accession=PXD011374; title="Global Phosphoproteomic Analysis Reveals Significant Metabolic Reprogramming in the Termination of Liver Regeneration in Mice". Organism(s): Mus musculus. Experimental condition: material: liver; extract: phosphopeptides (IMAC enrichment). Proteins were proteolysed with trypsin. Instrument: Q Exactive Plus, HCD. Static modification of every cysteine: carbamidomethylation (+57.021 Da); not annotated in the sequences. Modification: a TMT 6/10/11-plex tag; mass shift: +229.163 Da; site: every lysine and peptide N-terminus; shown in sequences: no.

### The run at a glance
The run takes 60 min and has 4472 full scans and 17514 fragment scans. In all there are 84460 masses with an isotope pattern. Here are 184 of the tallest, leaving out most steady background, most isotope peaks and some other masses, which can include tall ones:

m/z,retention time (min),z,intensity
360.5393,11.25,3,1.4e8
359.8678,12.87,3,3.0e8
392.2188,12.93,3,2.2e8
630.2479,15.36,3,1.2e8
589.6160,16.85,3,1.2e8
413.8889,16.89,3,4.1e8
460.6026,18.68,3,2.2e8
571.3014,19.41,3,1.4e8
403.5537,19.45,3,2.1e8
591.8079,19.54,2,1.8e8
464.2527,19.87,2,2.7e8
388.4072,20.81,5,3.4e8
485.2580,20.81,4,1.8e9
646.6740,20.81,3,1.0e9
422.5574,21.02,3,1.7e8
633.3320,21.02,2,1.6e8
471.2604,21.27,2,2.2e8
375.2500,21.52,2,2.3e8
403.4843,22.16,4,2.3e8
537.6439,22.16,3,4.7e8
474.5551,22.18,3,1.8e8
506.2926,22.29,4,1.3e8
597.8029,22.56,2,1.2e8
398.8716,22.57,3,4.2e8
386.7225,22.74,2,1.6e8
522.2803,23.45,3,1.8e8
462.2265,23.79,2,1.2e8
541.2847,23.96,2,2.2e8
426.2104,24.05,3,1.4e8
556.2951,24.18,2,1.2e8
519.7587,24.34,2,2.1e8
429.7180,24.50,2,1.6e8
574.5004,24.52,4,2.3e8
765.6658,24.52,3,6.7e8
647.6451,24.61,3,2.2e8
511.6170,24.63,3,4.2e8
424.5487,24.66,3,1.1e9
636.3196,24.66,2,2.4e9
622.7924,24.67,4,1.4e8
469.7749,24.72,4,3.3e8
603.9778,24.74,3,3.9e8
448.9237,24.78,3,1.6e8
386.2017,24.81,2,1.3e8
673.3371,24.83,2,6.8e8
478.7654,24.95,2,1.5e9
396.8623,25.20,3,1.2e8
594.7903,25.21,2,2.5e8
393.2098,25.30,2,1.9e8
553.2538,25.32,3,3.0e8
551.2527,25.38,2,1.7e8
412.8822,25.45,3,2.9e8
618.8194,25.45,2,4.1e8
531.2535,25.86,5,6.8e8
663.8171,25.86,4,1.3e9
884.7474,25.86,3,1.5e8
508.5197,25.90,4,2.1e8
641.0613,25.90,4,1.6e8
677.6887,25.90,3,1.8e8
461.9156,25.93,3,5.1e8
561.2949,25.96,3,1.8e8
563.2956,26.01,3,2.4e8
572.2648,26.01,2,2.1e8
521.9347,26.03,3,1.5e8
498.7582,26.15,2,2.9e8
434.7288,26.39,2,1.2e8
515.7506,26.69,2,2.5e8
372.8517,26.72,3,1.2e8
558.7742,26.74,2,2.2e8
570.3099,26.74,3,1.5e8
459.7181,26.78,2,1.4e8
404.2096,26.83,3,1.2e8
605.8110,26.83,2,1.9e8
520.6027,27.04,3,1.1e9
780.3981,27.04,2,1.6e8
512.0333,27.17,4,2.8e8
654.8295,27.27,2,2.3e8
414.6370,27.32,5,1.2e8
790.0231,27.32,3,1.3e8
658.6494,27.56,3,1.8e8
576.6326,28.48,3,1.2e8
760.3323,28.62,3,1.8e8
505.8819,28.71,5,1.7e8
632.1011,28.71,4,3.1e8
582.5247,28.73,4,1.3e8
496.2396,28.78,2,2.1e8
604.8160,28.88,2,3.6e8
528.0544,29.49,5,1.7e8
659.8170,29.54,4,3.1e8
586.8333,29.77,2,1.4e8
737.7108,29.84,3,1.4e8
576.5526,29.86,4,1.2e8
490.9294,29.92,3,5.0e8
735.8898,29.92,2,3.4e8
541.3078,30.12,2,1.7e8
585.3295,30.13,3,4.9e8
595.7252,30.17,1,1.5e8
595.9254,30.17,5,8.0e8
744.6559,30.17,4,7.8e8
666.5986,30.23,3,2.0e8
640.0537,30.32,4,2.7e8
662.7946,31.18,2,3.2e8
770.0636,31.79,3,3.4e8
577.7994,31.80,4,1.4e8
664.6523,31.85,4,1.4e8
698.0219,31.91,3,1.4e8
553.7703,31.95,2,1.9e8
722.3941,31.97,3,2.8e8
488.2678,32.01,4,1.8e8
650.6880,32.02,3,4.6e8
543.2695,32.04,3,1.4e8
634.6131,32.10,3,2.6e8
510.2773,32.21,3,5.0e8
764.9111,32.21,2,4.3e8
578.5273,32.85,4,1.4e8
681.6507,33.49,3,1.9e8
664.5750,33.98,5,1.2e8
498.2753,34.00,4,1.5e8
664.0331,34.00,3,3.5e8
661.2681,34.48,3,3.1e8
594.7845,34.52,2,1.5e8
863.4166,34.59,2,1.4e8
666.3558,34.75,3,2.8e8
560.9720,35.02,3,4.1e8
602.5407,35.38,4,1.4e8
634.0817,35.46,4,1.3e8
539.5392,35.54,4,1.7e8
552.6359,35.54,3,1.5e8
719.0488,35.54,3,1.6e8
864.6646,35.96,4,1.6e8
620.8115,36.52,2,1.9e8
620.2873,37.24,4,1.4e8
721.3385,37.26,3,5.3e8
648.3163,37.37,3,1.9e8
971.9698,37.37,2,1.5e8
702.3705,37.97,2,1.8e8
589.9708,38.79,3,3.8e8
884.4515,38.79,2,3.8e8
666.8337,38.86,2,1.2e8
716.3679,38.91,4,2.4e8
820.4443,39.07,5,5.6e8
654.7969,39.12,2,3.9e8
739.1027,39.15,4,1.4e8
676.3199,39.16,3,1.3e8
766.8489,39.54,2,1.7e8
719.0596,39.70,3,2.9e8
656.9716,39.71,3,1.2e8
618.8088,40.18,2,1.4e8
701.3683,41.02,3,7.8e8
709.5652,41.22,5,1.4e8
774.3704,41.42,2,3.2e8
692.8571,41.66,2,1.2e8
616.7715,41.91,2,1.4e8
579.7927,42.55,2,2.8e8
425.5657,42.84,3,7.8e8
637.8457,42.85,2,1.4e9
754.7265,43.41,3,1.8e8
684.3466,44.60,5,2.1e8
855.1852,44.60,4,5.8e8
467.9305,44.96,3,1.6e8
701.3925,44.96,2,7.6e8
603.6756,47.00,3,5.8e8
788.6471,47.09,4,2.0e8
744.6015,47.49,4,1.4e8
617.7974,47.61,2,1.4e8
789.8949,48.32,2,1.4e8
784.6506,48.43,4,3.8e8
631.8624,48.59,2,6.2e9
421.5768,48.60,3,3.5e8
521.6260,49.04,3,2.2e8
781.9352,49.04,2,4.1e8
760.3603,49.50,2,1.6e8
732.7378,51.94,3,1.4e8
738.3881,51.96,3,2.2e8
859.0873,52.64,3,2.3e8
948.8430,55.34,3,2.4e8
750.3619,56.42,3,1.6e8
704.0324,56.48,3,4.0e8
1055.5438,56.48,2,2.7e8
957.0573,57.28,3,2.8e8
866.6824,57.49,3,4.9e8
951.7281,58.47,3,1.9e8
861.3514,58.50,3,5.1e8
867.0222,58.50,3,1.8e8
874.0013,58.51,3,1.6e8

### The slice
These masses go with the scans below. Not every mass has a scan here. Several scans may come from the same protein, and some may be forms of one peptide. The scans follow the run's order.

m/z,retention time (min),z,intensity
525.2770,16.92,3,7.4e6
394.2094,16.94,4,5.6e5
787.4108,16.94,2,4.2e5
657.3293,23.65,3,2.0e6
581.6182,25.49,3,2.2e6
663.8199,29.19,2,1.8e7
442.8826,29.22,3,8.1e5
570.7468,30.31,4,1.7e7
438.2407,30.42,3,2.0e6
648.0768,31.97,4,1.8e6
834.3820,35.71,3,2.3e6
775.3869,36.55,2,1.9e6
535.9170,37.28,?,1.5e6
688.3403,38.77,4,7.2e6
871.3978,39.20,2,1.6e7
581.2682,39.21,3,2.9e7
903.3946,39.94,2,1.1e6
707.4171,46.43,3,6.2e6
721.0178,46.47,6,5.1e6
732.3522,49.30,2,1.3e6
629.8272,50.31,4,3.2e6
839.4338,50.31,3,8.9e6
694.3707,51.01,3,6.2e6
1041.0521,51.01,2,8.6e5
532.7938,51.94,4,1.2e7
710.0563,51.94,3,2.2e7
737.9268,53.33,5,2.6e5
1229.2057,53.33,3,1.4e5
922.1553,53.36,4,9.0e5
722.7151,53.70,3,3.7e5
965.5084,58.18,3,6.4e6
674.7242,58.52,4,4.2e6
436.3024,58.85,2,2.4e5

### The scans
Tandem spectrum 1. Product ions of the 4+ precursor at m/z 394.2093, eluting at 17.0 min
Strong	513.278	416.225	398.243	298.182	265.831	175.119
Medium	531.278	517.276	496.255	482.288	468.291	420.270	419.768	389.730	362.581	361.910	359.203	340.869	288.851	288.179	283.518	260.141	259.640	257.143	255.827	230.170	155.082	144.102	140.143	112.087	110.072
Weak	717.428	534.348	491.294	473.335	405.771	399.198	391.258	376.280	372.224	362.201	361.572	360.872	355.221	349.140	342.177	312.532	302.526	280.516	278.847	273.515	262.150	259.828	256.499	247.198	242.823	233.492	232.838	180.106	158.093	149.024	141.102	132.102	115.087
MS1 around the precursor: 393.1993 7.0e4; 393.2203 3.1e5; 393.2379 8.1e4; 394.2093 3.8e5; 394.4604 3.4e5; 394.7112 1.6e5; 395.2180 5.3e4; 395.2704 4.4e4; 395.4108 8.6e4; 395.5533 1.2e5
Interpreted peaks: {"y1 +R": 175.119, "y2 +S": 262.150, "y3 +P": 359.203, "y3++": 180.106, "y4 +G": 416.225, "y5 +P": 513.278, "y5++": 257.143, "b4+++": 242.823, "b7++ +S(+79.97)PA": 531.278, "y1-NH3": 158.093, "y3-NH3": 342.177, "y4-NH3": 399.198, "y5-NH3": 496.255, "b4-NH3++": 355.221, "b5-H3PO4++": 398.243, "b7-H3PO4++": 482.288, "R-NH3 immonium": 112.087, "tag ion": 230.170}
Candidate sequences:
1. RRPSS(+79.97)PAPGPSR [highly likely, 90%]
2. RRPS(+79.97)SPAPGPSR [less likely, 10%]
Same sequence; the site is what is uncertain.
From: Histone H3-like centromeric protein A (Cenpa, O35216)

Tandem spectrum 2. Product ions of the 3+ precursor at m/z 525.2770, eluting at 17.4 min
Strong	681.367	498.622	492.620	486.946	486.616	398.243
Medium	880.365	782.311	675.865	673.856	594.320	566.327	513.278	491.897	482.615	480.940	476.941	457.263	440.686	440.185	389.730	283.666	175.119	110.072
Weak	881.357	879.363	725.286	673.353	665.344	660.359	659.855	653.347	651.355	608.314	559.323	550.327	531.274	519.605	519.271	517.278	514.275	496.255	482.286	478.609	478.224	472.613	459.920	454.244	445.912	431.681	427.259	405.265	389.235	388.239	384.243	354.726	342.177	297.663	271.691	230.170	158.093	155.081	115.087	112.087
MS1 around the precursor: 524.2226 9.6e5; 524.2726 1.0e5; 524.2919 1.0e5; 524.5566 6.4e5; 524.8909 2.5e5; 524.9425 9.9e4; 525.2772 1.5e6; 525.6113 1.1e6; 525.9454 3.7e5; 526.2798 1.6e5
The same neutral mass as scan 1, in a different charge state and at about the same time. Shared peaks include scan 1's b7++, y1 and y5.
Interpreted peaks: {"y1 +R": 175.119, "y5": 513.278, "y7 +PA": 681.367, "b2++ +RR": 271.691, "b7++": 531.274, "b9++ +PG": 608.314, "y1-NH3": 158.093, "y3-NH3": 342.177, "y5-NH3": 496.255, "b4-H2O++": 354.726, "b5-H3PO4++": 398.243, "b7-H3PO4++": 482.286, "b9-H3PO4++": 559.323, "p-H3PO4+++": 492.620, "p-H2O+++": 519.271, "p-NH3+++": 519.605, "R-NH3 immonium": 112.087, "tag ion": 230.170}
Candidate sequences:
1. RRPSS(+79.97)PAPGPSR [more likely than not, 75%]
2. RRPS(+79.97)SPAPGPSR [less likely, 15%]
Same sequence; the site is what is uncertain.
From: Histone H3-like centromeric protein A (Cenpa, O35216)

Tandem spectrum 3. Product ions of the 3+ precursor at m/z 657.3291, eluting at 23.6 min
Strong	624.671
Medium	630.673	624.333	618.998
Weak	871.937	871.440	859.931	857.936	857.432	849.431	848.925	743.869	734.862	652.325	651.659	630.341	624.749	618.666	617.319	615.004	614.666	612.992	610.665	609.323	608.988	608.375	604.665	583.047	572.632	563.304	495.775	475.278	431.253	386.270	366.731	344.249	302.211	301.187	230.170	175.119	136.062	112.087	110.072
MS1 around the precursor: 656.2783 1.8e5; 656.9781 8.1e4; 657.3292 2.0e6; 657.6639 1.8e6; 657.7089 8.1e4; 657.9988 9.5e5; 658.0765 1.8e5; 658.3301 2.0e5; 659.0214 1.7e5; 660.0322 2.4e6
Interpreted peaks: {"y1 +R": 175.119, "y3++ +KA": 302.211, "y4++ +E": 366.731, "y5++ +E": 431.253, "y6++ +E": 495.775, "y9++ +GGE": 617.319, "b1 +R": 386.270, "y12-H3PO4++": 743.869, "p-H3PO4+++": 624.671, "p-NH3+++": 651.659, "R-NH3 immonium": 112.087, "tag ion": 230.170}
Candidate sequences:
1. RPSS(+79.97)GGEEEEKAR [about even, 55%]
2. RPS(+79.97)SGGEEEEKAR [about even, 40%]
Same sequence; the site is what is uncertain.
From: Cell cycle and apoptosis regulator protein 2 (Ccar2, Q8VDP4)

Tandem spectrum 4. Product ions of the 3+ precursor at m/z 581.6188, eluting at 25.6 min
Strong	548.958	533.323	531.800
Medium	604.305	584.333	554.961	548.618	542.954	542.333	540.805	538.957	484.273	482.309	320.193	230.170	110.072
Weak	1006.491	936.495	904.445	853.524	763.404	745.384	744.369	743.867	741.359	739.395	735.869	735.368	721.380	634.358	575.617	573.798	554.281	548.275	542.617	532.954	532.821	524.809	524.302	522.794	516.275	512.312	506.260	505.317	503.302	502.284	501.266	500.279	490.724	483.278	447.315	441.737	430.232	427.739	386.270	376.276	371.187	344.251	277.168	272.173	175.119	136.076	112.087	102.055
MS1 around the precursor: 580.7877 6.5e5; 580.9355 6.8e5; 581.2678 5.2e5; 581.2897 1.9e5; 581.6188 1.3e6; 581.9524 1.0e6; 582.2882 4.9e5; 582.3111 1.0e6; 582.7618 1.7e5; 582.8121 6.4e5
Interpreted peaks: {"y1 +K": 376.276, "y2 +E": 505.317, "y3 +E": 634.358, "y4 +E": 763.404, "y7 +GGE": 1006.491, "b1 +R": 386.270, "b7++": 490.724, "y4-H2O": 745.384, "b3-NH3++": 277.168, "b4-H3PO4++": 320.193, "b7-H3PO4++": 441.737, "b8-H3PO4++": 506.260, "p-H3PO4+++": 548.958, "p-H2O+++": 575.617, "E immonium": 102.055, "R-NH3 immonium": 112.087, "tag ion": 230.170}
Candidate sequences:
1. RPSS(+79.97)GGEEEEK [more likely than not, 70%]
2. RPS(+79.97)SGGEEEEK [less likely, 30%]
Same sequence; the site is what is uncertain.
From: Cell cycle and apoptosis regulator protein 2 (Ccar2, Q8VDP4)

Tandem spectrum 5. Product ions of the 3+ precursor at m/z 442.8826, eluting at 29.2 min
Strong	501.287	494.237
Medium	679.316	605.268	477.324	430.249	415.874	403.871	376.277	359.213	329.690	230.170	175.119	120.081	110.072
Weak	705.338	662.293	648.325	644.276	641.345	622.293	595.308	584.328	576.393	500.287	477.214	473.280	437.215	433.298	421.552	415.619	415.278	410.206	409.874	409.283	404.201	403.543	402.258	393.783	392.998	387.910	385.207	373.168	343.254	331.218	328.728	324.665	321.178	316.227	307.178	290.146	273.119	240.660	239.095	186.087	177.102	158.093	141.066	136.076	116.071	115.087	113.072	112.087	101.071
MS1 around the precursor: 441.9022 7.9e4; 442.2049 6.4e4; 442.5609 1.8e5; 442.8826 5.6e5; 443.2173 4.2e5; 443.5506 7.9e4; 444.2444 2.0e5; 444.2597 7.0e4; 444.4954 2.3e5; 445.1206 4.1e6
Interpreted peaks: {"y1 +R": 175.119, "y2 +D": 290.146, "y3 +F": 437.215, "y4 +G": 494.237, "y5 +Q": 622.293, "y6 +G": 679.316, "b1 +E": 359.213, "b2 +A": 430.249, "b3 +A": 501.287, "b4 +M(+15.99)": 648.325, "b5 +G": 705.338, "y1-NH3": 158.093, "y2-NH3": 273.119, "y4-NH3": 477.214, "y5-NH3": 605.268, "y6-NH3": 662.293, "b4-CH4SO": 584.328, "b5-CH4SO": 641.345, "a1": 331.218, "a2": 402.258, "p-CH4SO+++": 421.552, "int. GQ": 186.087, "Q immonium": 101.071, "R-NH3 immonium": 112.087, "F immonium": 120.081, "tag ion": 230.170}
Candidate sequences:
1. EAAM(+15.99)GQGFDR [almost certain, 99%]
From: Carnitine O-palmitoyltransferase 2, mitochondrial (Cpt2, P52825)

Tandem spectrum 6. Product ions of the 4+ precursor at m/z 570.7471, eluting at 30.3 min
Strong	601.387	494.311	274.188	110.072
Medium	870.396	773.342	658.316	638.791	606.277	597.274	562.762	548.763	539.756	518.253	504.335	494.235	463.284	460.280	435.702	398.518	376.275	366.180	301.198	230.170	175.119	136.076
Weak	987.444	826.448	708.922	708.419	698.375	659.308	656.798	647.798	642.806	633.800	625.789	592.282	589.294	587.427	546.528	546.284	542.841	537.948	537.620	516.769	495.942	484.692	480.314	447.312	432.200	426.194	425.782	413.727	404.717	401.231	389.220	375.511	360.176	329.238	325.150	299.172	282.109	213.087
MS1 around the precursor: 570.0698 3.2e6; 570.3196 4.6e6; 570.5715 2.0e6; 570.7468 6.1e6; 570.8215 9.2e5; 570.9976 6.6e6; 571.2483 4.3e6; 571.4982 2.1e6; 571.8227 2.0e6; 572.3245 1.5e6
Interpreted peaks: no assignments
Candidate sequences: no reliable match

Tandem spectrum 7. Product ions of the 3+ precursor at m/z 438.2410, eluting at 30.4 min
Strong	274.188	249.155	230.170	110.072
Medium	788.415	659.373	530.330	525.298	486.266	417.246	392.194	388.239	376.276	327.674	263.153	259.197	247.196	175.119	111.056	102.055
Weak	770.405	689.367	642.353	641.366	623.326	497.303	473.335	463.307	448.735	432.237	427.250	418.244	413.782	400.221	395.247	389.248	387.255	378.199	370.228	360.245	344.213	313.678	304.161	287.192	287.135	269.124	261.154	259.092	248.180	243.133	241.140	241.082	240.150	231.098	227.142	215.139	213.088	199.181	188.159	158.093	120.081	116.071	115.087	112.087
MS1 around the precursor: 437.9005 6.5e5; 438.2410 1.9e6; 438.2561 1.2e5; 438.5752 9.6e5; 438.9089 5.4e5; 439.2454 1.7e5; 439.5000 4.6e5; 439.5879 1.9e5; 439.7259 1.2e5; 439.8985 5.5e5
Interpreted peaks: {"y1 +R": 175.119, "y2 +E": 304.161, "y3 +L": 417.246, "y4 +L": 530.330, "y5 +E": 659.373, "y6 +E": 788.415, "b1 +G": 287.192, "b2 +T": 388.239, "b3 +H": 525.298, "b3++": 263.153, "b4++ +E": 327.674, "b5++ +E": 392.194, "b6++ +L": 448.735, "y1-NH3": 158.093, "y2-NH3": 287.135, "y3-NH3": 400.221, "y5-H2O": 641.366, "y6-H2O": 770.405, "b2-H2O": 370.228, "a1": 259.197, "a2": 360.245, "a3": 497.303, "p-H2O+++": 432.237, "int. EL-CO": 215.139, "int. EE-CO": 231.098, "int. EE-H2O": 241.082, "int. EL": 243.133, "int. EE": 259.092, "E immonium": 102.055, "H immonium": 110.072, "R-NH3 immonium": 112.087, "tag ion": 230.170}
Candidate sequences:
1. GTHEELLER [almost certain, 99%]
From: Bile salt export pump (Abcb11, Q9QY30)

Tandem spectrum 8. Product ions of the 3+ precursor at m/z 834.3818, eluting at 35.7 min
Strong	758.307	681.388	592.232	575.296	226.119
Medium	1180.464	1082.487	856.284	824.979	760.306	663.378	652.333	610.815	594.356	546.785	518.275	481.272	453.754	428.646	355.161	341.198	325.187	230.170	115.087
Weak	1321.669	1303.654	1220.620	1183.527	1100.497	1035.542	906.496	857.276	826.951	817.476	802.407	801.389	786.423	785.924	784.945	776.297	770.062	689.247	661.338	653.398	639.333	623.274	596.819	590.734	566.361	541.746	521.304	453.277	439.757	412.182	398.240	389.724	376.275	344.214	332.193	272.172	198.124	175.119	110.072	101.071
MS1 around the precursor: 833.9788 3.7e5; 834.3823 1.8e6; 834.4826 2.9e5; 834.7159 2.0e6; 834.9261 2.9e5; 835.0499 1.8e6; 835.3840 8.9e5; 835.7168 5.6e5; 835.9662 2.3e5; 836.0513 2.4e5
Interpreted peaks: {"y1 +R": 175.119, "y4 +PCC": 592.232, "y6 +PS(+79.97)": 856.284, "y6++": 428.646, "y9 +PQV": 1180.464, "y9++": 590.734, "b1 +N": 344.214, "b2 +H": 481.272, "b3 +L": 594.356, "b4 +S": 681.388, "b4++": 341.198, "b5++ +P": 389.724, "b6 +Q": 906.496, "b6++": 453.754, "b7 +E": 1035.542, "b7++": 518.275, "b8++ +G": 546.785, "b9++ +G": 575.296, "b10 +A": 1220.620, "b10++": 610.815, "b11 +T": 1321.669, "b11++": 661.338, "y6-H3PO4": 758.307, "y9-H3PO4": 1082.487, "y9-H3PO4++": 541.746, "y10-H3PO4": 1183.527, "b4-H2O": 663.378, "b4-H2O++": 332.193, "b11-H2O": 1303.654, "b11-H2O++": 652.333, "a2": 453.277, "a3": 566.361, "a4": 653.398, "int. PQ-CO": 198.124, "int. PQ": 226.119, "int. PQV": 325.187, "int. PQE": 355.161, "int. PQEG": 412.182, "Q immonium": 101.071, "H immonium": 110.072, "tag ion": 230.170}
Candidate sequences:
1. NHLSPQEGGATPQVPS(+79.97)PCCR [almost certain, 99%]
From: Sentrin-specific protease 3 (Senp3, Q9EP97)

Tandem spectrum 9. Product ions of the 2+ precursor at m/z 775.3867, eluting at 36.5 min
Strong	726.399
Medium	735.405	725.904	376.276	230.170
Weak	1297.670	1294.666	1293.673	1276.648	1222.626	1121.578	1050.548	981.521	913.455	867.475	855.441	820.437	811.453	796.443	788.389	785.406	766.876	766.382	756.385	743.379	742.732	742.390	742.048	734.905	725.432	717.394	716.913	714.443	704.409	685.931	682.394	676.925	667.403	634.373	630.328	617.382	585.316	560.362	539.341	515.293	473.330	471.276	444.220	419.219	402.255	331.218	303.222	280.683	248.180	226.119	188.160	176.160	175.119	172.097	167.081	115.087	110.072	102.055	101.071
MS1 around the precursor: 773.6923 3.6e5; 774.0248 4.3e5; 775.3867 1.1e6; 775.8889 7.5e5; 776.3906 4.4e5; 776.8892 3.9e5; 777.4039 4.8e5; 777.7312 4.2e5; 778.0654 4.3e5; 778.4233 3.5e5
Interpreted peaks: {"y1 +K": 376.276, "y2 +Y": 539.341, "y3 +Q": 667.403, "y4 +E": 796.443, "y5 +A": 867.475, "y6 +N": 981.521, "b1 +T": 331.218, "b2 +A": 402.255, "y7-H3PO4": 1050.548, "y8-H3PO4": 1121.578, "b3-H3PO4": 471.276, "b4-H3PO4": 585.316, "b6-H3PO4": 785.406, "b7-H3PO4": 913.455, "a1": 303.222, "p-H3PO4++": 726.399, "p-H2O++": 766.382, "p-NH3++": 766.876, "Q immonium": 101.071, "E immonium": 102.055, "tag ion": 230.170}
Candidate sequences:
1. TAS(+79.97)NAEQYK [almost certain, 99%]
From: Actin filament-associated protein 1 (Afap1, Q80YS6)

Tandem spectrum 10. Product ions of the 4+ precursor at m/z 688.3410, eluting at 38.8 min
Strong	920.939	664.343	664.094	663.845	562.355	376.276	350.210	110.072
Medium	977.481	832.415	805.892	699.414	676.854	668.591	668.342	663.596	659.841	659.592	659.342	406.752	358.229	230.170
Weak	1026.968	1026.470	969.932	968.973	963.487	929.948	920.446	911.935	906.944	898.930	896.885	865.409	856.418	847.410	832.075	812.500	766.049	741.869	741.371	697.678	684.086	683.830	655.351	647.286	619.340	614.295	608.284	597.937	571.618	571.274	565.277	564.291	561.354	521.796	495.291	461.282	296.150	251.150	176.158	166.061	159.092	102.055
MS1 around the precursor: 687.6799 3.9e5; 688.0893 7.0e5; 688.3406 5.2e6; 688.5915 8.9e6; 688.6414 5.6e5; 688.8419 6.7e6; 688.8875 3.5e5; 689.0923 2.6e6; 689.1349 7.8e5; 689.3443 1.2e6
Interpreted peaks: {"y1 +K": 376.276, "y2 +W": 562.355, "y3 +H": 699.414, "y3++": 350.210, "y4 +I": 812.500, "y4++": 406.752, "y6++ +TE": 521.796, "b1 +Q": 358.229, "b2 +H": 495.291, "b12++": 969.932, "b13++ +I": 1026.470, "b7-H3PO4++": 619.340, "b8-H3PO4++": 676.854, "b9-H3PO4++": 741.371, "b10-H3PO4++": 805.892, "b11-H3PO4++": 856.418, "b11-NH3++": 896.885, "b12-H3PO4++": 920.939, "b13-H3PO4++": 977.481, "p-H3PO4++++": 663.845, "p-NH3++++": 684.086, "int. IH": 251.150, "E immonium": 102.055, "H immonium": 110.072, "W immonium": 159.092, "tag ion": 230.170, "p-H3PO4++++ iso1": 664.094, "p-H3PO4++++ iso2": 664.343, "b9-H3PO4++ iso1": 741.869, "b13++ iso1": 1026.968}
Candidate sequences:
1. QHS(+79.97)KSNDDEETEIHWK [more likely than not, 75%]
2. QHSKS(+79.97)NDDEETEIHWK [less likely, 25%]
Same sequence; the site is what is uncertain.
From: Protein TASOR (Tasor, Q69ZR9)

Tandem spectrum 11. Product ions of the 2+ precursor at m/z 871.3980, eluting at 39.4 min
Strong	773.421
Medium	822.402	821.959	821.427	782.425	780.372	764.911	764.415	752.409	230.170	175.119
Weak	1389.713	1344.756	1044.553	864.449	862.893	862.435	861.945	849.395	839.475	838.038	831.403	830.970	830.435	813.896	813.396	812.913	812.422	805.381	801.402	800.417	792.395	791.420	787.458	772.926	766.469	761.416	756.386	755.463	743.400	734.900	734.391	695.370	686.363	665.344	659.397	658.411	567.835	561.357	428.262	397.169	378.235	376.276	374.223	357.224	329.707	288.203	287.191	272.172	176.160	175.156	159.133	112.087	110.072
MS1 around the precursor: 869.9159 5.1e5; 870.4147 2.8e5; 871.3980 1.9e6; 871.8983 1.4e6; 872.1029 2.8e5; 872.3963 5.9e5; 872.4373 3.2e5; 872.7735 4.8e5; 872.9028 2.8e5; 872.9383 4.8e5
Interpreted peaks: {"y1 +R": 175.119, "y2 +I": 288.203, "b1 +G": 287.191, "b2 +S": 374.223, "b4 +YQ": 665.344, "b5 +D": 780.372, "y3-H3PO4": 357.224, "y4-H3PO4": 428.262, "y7-H3PO4": 864.449, "b6-H3PO4": 849.395, "p-H3PO4++": 822.402, "R-NH3 immonium": 112.087, "tag ion": 230.170}
Candidate sequences:
1. GSYQDS(+79.97)LRAS(+79.97)IR [almost certain, 99%]
From: Bile salt export pump (Abcb11, Q9QY30)

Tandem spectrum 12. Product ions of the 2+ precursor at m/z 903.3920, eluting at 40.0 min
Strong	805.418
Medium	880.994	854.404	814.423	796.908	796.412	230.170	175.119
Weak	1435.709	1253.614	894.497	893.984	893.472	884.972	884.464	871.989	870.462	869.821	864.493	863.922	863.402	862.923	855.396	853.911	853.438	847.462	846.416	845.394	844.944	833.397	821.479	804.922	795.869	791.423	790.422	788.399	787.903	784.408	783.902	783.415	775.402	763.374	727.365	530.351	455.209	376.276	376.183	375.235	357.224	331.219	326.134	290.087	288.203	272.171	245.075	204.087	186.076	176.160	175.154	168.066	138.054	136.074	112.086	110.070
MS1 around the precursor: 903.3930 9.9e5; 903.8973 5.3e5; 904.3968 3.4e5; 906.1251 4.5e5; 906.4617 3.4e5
Interpreted peaks: {"y1 +R": 175.119, "y2 +L": 288.203, "y3 +S(+79.97)": 455.209, "b1 +T": 331.219, "y3-H3PO4": 357.224, "y6-H3PO4": 763.374, "b6-H3PO4": 847.462, "b9-H3PO4": 1253.614, "p-H3PO4++": 854.404, "R-NH3 immonium": 112.086, "Y immonium": 136.074, "tag ion": 230.170}
Candidate sequences:
1. TFSRGS(+79.97)YQDS(+79.97)LR [about even, 45%]
2. TFS(+79.97)RGSYQDS(+79.97)LR [less likely, 25%]
Same sequence; the site is what is uncertain.
From: Bile salt export pump (Abcb11, Q9QY30), if the peptide is right

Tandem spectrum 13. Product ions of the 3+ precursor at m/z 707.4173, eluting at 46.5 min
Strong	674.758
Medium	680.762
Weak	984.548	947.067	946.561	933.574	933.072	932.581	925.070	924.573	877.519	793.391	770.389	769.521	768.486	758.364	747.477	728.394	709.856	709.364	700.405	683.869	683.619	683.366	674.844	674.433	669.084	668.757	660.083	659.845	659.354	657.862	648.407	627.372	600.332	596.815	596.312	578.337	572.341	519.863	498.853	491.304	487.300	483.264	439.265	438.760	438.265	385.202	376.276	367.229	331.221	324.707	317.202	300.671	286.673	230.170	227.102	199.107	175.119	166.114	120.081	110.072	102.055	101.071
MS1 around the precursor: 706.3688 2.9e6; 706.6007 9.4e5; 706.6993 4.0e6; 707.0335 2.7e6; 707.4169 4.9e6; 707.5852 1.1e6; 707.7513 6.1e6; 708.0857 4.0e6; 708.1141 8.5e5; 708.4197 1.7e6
Interpreted peaks: {"y1 +R": 175.119, "y4 +LQA": 487.300, "y9": 984.548, "y11++ +LR": 627.372, "b3-H3PO4": 769.521, "b5-H3PO4++": 519.863, "b10-H3PO4++": 768.486, "b13-H3PO4++": 924.573, "p-H3PO4+++": 674.758, "int. PT": 199.107, "Q immonium": 101.071, "E immonium": 102.055, "tag ion": 230.170, "b13-H3PO4++ iso1": 925.070}
Candidate sequences:
1. KLS(+79.97)LRPTVAELQAR [highly likely, 90%]
From: Phosphatase and actin regulator (Phactr2, Q91VK6)

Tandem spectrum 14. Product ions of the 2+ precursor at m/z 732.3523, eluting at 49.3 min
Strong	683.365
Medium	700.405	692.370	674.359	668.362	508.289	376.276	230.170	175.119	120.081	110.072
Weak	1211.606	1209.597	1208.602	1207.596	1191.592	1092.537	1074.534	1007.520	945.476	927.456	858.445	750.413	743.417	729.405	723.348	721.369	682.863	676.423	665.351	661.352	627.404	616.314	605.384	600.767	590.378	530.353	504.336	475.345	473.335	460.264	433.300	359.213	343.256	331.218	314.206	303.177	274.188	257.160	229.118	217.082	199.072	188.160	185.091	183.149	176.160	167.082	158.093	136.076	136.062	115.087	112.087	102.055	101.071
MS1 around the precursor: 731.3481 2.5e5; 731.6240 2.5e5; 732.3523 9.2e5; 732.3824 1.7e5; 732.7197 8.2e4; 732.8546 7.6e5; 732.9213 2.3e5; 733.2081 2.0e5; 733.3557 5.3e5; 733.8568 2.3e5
Interpreted peaks: {"y1 +R": 175.119, "y2 +V": 274.188, "y4 +SF": 508.289, "y6 +LE": 750.413, "b1 +E": 359.213, "b2 +T": 460.264, "y1-NH3": 158.093, "y2-NH3": 257.160, "y9-H3PO4": 1007.520, "b4-H3PO4": 616.314, "b5-H3PO4": 729.405, "b6-H3PO4": 858.445, "b7-H3PO4": 945.476, "b8-H3PO4": 1092.537, "a1": 331.218, "p-H3PO4++": 683.365, "p-H2O++": 723.348, "int. ES-H2O": 199.072, "int. ES": 217.082, "E immonium": 102.055, "R-NH3 immonium": 112.087, "F immonium": 120.081, "tag ion": 230.170}
Candidate sequences:
1. ETSS(+79.97)LESFVR [about even, 60%]
2. ETS(+79.97)SLESFVR [about even, 40%]
Same sequence; the site is what is uncertain.
From: E3 ubiquitin-protein ligase HECTD1 (Hectd1, Q69ZR2)

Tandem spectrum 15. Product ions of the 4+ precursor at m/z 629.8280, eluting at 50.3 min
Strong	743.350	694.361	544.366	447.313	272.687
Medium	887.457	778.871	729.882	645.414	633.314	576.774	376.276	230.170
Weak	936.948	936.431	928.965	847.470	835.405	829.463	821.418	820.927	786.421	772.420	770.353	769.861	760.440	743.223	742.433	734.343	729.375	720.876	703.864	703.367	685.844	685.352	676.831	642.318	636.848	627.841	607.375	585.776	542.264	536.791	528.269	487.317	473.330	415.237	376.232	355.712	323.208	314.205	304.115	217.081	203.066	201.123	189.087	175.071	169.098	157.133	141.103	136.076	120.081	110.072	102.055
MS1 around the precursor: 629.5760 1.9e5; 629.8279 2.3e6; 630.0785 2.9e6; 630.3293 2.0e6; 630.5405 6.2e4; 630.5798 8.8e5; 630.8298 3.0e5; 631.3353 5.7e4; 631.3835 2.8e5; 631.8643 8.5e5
Interpreted peaks: {"y1 +K": 376.276, "y2 +A": 447.313, "y3 +P": 544.366, "y3++": 272.687, "y4 +T": 645.414, "y4++": 323.208, "y5 +D": 760.440, "y6 +S": 847.470, "b2 +TR": 487.317, "b7++": 542.264, "b8++ +S": 585.776, "b9++ +L": 642.318, "b10++ +S": 685.844, "b11++ +D": 743.350, "b12++ +A": 778.871, "b13++ +L": 835.405, "b15++ +SD": 936.431, "y4-H2O++": 314.205, "y5-H2O": 742.433, "y6-H2O": 829.463, "y6-H2O++": 415.237, "y13-H2O++": 772.420, "b5-H3PO4++": 355.712, "b8-H3PO4++": 536.791, "b8-H2O++": 576.774, "b9-H2O++": 633.314, "b10-H3PO4++": 636.848, "b10-H2O++": 676.831, "b11-H3PO4++": 694.361, "b11-H2O++": 734.343, "b12-H3PO4++": 729.882, "b12-H2O++": 769.861, "b12-NH3++": 770.353, "b13-H3PO4++": 786.421, "b15-H3PO4++": 887.457, "int. PA-CO": 141.103, "int. PA": 169.098, "int. SD-CO": 175.071, "int. DT-CO": 189.087, "int. SL": 201.123, "int. SD": 203.066, "int. DT": 217.081, "int. SDT": 304.115, "F immonium": 120.081, "tag ion": 230.170}
Candidate sequences:
1. TRPGS(+79.97)FQSLSDALSDTPAK [highly likely, 95%]
From: Spermatogenesis-defective protein 39 homolog (Vipas39, Q8BGQ1)

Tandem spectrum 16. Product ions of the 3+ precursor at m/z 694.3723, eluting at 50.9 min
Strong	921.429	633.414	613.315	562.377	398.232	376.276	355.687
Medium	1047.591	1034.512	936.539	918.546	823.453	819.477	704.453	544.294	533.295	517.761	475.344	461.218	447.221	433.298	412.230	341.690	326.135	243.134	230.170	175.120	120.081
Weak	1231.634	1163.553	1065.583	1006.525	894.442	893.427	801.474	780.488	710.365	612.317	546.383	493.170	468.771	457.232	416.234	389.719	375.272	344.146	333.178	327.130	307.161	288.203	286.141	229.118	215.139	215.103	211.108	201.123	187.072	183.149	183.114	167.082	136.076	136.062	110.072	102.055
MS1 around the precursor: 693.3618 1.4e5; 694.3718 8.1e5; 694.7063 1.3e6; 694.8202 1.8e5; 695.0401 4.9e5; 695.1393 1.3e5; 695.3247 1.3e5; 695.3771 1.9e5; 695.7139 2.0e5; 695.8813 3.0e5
Interpreted peaks: {"y1 +K": 376.276, "y2 +V": 475.344, "y3 +S": 562.377, "y4 +A": 633.414, "y5 +A": 704.453, "y6 +D": 819.477, "y7 +V": 918.546, "y8 +E": 1047.591, "b2 +DA": 416.234, "b3 +Q": 544.294, "b6 +S(+79.97)PL": 921.429, "b7 +L": 1034.512, "b8 +E": 1163.553, "y6-H2O": 801.474, "b4-H3PO4": 613.315, "b5-H3PO4": 710.365, "b6-H3PO4": 823.453, "b7-H3PO4": 936.539, "b8-H3PO4": 1065.583, "a7": 1006.525, "int. DA": 187.072, "int. EV-CO": 201.123, "int. EV-H2O": 211.108, "int. VD": 215.103, "int. LE-CO": 215.139, "int. EV": 229.118, "int. LE": 243.134, "int. VDA": 286.141, "int. EVD-H2O": 326.135, "int. EVD": 344.146, "int. LEVD": 457.232, "E immonium": 102.055, "tag ion": 230.170}
Candidate sequences:
1. DAQS(+79.97)PLLEVDAASVK [almost certain, 99%]
From: Protein TASOR (Tasor, Q69ZR9)

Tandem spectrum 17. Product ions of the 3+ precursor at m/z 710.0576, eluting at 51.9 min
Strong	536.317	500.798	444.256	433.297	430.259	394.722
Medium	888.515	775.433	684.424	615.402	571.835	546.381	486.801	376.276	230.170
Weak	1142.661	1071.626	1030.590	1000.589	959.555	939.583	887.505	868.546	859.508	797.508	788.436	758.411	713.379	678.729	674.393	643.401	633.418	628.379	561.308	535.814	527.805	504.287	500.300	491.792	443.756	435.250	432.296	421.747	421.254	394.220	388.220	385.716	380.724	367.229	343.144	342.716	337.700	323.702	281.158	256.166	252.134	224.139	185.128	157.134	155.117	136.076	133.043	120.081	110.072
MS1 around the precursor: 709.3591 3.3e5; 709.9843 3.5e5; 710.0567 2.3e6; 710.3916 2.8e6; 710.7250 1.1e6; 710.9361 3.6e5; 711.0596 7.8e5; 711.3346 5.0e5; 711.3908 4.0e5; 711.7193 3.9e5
Interpreted peaks: {"y1 +K": 376.276, "y2 +G": 433.297, "y3 +I": 546.381, "y4 +S(+79.97)": 713.379, "b1 +H": 367.229, "b2 +H": 504.287, "b3 +G": 561.308, "b3++": 281.158, "b4 +L": 674.393, "b4++": 337.700, "b5 +N": 788.436, "b5++": 394.722, "b6 +V": 887.505, "b6++": 444.256, "b7 +L": 1000.589, "b7++": 500.798, "b8 +A": 1071.626, "b8++": 536.317, "b9 +A": 1142.661, "b9++": 571.835, "b10++ +L": 628.379, "y4-H3PO4": 615.402, "y5-H3PO4": 775.433, "y5-H3PO4++": 388.220, "y6-H3PO4": 888.515, "y7-H3PO4": 959.555, "y8-H3PO4": 1030.590, "b5-H2O++": 385.716, "b6-H2O++": 435.250, "b7-H2O++": 491.792, "b8-NH3++": 527.805, "a6": 859.508, "int. LA-CO": 157.134, "int. LA": 185.128, "int. LAA": 256.166, "H immonium": 110.072, "C(cam) immonium": 133.043, "tag ion": 230.170}
Candidate sequences:
1. HHGLNVLAALCS(+79.97)IGK [almost certain, 99%]
From: Gasdermin-D (Gsdmd, Q9D8T2)

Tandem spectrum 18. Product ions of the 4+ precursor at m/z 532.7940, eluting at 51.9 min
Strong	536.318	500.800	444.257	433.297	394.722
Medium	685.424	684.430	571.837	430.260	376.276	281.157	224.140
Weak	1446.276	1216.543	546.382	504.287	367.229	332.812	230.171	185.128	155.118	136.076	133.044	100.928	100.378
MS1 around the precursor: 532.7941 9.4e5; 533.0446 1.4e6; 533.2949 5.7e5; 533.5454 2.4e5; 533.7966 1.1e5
Same neutral mass as scan 17, at another charge and at about the same time. The peaks in common include scan 17's b5++, b6++, b7++, b8++, b9++, y1, y2 and y3.
Interpreted peaks: {"y1 +K": 376.276, "y2 +G": 433.297, "y3 +I": 546.382, "b1 +H": 367.229, "b2 +H": 504.287, "b3++ +G": 281.157, "b5++ +LN": 394.722, "b6++ +V": 444.257, "b7++ +L": 500.800, "b8++ +A": 536.318, "b9++ +A": 571.837, "int. LA": 185.128, "C(cam) immonium": 133.044, "tag ion": 230.171}
Candidate sequences:
1. HHGLNVLAALCS(+79.97)IGK [almost certain, 99%]
From: Gasdermin-D (Gsdmd, Q9D8T2)

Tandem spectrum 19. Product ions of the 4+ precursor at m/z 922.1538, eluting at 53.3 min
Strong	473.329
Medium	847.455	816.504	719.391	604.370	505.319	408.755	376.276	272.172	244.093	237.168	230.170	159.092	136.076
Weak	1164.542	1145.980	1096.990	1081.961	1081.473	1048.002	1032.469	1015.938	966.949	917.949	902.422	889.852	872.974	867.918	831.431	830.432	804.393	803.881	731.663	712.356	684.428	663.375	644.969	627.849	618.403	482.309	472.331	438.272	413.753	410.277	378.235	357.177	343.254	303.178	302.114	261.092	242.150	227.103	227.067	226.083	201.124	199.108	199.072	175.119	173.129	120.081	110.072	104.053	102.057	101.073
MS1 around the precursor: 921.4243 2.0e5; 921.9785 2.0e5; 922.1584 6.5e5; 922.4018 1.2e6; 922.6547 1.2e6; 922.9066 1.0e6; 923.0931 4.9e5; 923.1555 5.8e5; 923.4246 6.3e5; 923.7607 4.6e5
Interpreted peaks: {"y1 +K": 376.276, "y2 +P": 473.329, "y2++": 237.168, "y3 +M": 604.370, "y4 +D": 719.391, "y5 +Q": 847.455, "b1 +L": 343.254, "b5": 831.431, "b10++": 712.356, "y5-NH3": 830.432, "b9-H3PO4++": 627.849, "b12-H3PO4++": 803.881, "b13-H3PO4++": 867.918, "b15-H3PO4++": 1015.938, "b17-H3PO4++": 1145.980, "int. SL-CO": 173.129, "int. SL": 201.124, "int. LQ": 242.150, "int. QD": 244.093, "int. EM": 261.092, "int. LQD": 357.177, "Q immonium": 101.073, "E immonium": 102.057, "M immonium": 104.053, "Y immonium": 136.076, "tag ion": 230.170}
Candidate sequences:
1. LEETEVRS(+79.97)VAS(+79.97)NQS(+79.97)EMEYSSLQDMPK [highly likely, 90%]
From: Cell cycle and apoptosis regulator protein 2 (Ccar2, Q8VDP4)

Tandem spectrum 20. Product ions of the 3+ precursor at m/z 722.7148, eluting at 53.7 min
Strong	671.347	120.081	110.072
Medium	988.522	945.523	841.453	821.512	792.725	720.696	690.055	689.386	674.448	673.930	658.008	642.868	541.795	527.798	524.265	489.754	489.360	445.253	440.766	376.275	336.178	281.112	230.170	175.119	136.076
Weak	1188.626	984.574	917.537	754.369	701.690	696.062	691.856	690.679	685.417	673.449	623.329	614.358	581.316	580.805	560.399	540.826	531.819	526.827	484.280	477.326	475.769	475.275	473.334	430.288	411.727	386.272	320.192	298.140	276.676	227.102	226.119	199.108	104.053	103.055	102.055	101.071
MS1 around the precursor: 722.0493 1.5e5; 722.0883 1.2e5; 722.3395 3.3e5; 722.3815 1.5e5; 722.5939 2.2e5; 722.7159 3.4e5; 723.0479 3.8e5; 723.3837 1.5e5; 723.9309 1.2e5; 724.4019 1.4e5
Interpreted peaks: {"y1 +R": 175.119, "y5": 445.253, "y7 +PE": 671.347, "y7++": 336.178, "y9 +GL": 841.453, "y10 +F": 988.522, "b1 +R": 386.272, "b6++": 489.754, "b10++": 691.856, "b3-H3PO4++": 276.676, "b4-H3PO4++": 320.192, "b6-H3PO4++": 440.766, "b7-H3PO4++": 484.280, "b7-H2O++": 524.265, "b8-H3PO4++": 540.826, "b8-H2O++": 580.805, "b9-H3PO4++": 614.358, "b10-H3PO4++": 642.868, "p-H3PO4+++": 690.055, "int. PE-CO": 199.108, "int. PE": 227.102, "int. PEA": 298.140, "Q immonium": 101.071, "E immonium": 102.055, "F immonium": 120.081, "tag ion": 230.170}
Candidate sequences:
1. RPS(+79.97)SLQSLFGLPEAAGAR [highly likely, 85%]
2. RPSS(+79.97)LQSLFGLPEAAGAR [less likely, 15%]
Same sequence; the site is what is uncertain.
From: Homeobox protein cut-like 1 (Cux1, P53564)

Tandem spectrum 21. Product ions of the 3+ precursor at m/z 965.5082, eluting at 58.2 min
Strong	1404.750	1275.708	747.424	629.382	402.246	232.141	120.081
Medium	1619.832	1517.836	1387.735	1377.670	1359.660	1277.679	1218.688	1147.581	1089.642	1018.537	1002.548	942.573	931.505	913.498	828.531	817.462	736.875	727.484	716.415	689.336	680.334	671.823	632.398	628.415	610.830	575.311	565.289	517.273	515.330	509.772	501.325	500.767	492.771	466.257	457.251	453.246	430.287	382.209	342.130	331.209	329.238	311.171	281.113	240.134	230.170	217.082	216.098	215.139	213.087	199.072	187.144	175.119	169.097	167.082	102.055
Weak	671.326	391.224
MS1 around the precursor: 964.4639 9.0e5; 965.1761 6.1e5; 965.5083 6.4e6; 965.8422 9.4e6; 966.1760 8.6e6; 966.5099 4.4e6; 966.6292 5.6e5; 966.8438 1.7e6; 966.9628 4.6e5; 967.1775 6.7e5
Interpreted peaks: {"y1 +R": 175.119, "y2 +G": 232.141, "y3 +V": 331.209, "y4 +A": 402.246, "y5 +L": 515.330, "y6 +L": 628.415, "y7 +V": 727.484, "y8 +T": 828.531, "y9 +N": 942.573, "y10 +F": 1089.642, "y11 +E": 1218.688, "y12 +G": 1275.708, "y13 +E": 1404.750, "y14 +I": 1517.836, "b1 +V": 329.238, "b2 +T": 430.287, "b3 +A": 501.325, "b4 +Q": 629.382, "b5 +S": 716.415, "b6 +T": 817.462, "b7 +N": 931.505, "b8 +S": 1018.537, "b9 +E": 1147.581, "b11 +ET": 1377.670, "b7-H2O": 913.498, "b11-H2O": 1359.660, "int. TI-CO": 187.144, "int. SE-H2O": 199.072, "int. TI": 215.139, "int. QS": 216.098, "int. SE": 217.082, "E immonium": 102.055, "F immonium": 120.081, "tag ion": 230.170}
Candidate sequences:
1. VTAQSTNSEETIEGEFNTVLLAVGR [almost certain, 99%]
From: Thioredoxin reductase 1, cytoplasmic (Txnrd1, Q9JMH6)

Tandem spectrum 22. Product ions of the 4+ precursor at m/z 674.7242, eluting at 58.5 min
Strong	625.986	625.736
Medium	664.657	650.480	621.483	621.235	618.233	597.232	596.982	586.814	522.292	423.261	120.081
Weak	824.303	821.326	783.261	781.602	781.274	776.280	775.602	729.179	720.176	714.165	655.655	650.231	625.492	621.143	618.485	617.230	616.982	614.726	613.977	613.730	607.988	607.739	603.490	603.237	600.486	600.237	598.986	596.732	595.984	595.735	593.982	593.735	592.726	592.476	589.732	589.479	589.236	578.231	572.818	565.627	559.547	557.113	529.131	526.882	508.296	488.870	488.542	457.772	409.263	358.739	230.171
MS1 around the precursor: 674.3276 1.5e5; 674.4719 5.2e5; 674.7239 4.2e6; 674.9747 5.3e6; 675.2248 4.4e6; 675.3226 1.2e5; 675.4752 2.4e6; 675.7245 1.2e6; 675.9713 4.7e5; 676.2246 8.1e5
Interpreted peaks: no assignments
Candidate sequences: no confident match

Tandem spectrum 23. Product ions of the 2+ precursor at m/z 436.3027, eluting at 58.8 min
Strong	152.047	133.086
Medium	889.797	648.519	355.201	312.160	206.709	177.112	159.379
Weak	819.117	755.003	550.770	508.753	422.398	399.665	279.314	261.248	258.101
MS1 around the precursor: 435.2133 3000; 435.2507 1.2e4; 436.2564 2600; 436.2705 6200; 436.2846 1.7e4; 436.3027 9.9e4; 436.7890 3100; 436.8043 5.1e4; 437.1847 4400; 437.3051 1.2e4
Interpreted peaks: no assignments
Candidate sequences: unidentified

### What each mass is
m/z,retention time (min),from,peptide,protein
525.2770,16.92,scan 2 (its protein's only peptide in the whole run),RRPSS(+79.97)PAPGPSR (site uncertain),Cenpa (rests on one peptide)
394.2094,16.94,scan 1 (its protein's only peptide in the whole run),RRPSS(+79.97)PAPGPSR (site uncertain),Cenpa (rests on one peptide)
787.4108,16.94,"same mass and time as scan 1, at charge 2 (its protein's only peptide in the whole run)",RRPSS(+79.97)PAPGPSR (site uncertain),Cenpa (rests on one peptide)
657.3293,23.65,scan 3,RPSS(+79.97)GGEEEEKAR (site uncertain),Ccar2
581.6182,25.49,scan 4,RPSS(+79.97)GGEEEEK (site uncertain),Ccar2
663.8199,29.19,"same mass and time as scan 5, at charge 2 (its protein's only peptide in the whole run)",EAAM(+15.99)GQGFDR,Cpt2 (rests on one peptide)
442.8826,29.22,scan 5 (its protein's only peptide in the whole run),EAAM(+15.99)GQGFDR,Cpt2 (rests on one peptide)
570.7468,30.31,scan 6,unassigned,-
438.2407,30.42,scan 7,GTHEELLER,Abcb11
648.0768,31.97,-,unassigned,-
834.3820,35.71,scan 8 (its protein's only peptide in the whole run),NHLSPQEGGATPQVPS(+79.97)PCCR,Senp3 (rests on one peptide)
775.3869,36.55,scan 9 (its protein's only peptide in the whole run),TAS(+79.97)NAEQYK,Afap1 (rests on one peptide)
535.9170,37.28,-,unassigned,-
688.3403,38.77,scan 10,QHS(+79.97)KSNDDEETEIHWK (site uncertain),Tasor
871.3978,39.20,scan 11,GSYQDS(+79.97)LRAS(+79.97)IR,Abcb11
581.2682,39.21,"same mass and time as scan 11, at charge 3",GSYQDS(+79.97)LRAS(+79.97)IR,Abcb11
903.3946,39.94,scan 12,TFSRGS(+79.97)YQDS(+79.97)LR (only a guess),"Abcb11, if the peptide is right"
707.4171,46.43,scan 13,KLS(+79.97)LRPTVAELQAR,Phactr2
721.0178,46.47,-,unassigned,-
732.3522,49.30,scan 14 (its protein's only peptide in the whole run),ETSS(+79.97)LESFVR (site uncertain),Hectd1 (rests on one peptide)
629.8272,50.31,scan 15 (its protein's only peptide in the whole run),TRPGS(+79.97)FQSLSDALSDTPAK,Vipas39 (rests on one peptide)
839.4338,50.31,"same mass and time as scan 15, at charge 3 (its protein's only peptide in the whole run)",TRPGS(+79.97)FQSLSDALSDTPAK,Vipas39 (rests on one peptide)
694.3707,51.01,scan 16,DAQS(+79.97)PLLEVDAASVK,Tasor
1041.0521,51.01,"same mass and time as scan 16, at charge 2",DAQS(+79.97)PLLEVDAASVK,Tasor
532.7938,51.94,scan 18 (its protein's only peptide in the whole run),HHGLNVLAALCS(+79.97)IGK,Gsdmd (rests on one peptide)
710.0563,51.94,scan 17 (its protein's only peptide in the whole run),HHGLNVLAALCS(+79.97)IGK,Gsdmd (rests on one peptide)
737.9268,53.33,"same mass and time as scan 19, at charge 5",LEETEVRS(+79.97)VAS(+79.97)NQS(+79.97)EMEYSSLQDMPK,Ccar2
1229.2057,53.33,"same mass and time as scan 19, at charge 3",LEETEVRS(+79.97)VAS(+79.97)NQS(+79.97)EMEYSSLQDMPK,Ccar2
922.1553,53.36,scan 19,LEETEVRS(+79.97)VAS(+79.97)NQS(+79.97)EMEYSSLQDMPK,Ccar2
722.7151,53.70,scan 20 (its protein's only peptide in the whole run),RPS(+79.97)SLQSLFGLPEAAGAR (site uncertain),Cux1 (rests on one peptide)
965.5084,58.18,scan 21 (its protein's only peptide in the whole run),VTAQSTNSEETIEGEFNTVLLAVGR,Txnrd1 (rests on one peptide)
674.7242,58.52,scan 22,unassigned,-
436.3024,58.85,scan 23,unassigned,-

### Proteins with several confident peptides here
- Scans 3, 4 and 19: 3 peptides of Cell cycle and apoptosis regulator protein 2 (Ccar2, Q8VDP4). These scans cover residues 623-635 and 667-692 of its 922 residues.
- Scans 7 and 11: 2 peptides of Bile salt export pump (Abcb11, Q9QY30). These scans cover residues 638-646 and 687-698 of its 1321 residues. Scan 12 may belong here too.
- Scans 10 and 16: 2 peptides of Protein TASOR (Tasor, Q69ZR9). These scans cover residues 833-847 and 895-910 of its 1610 residues.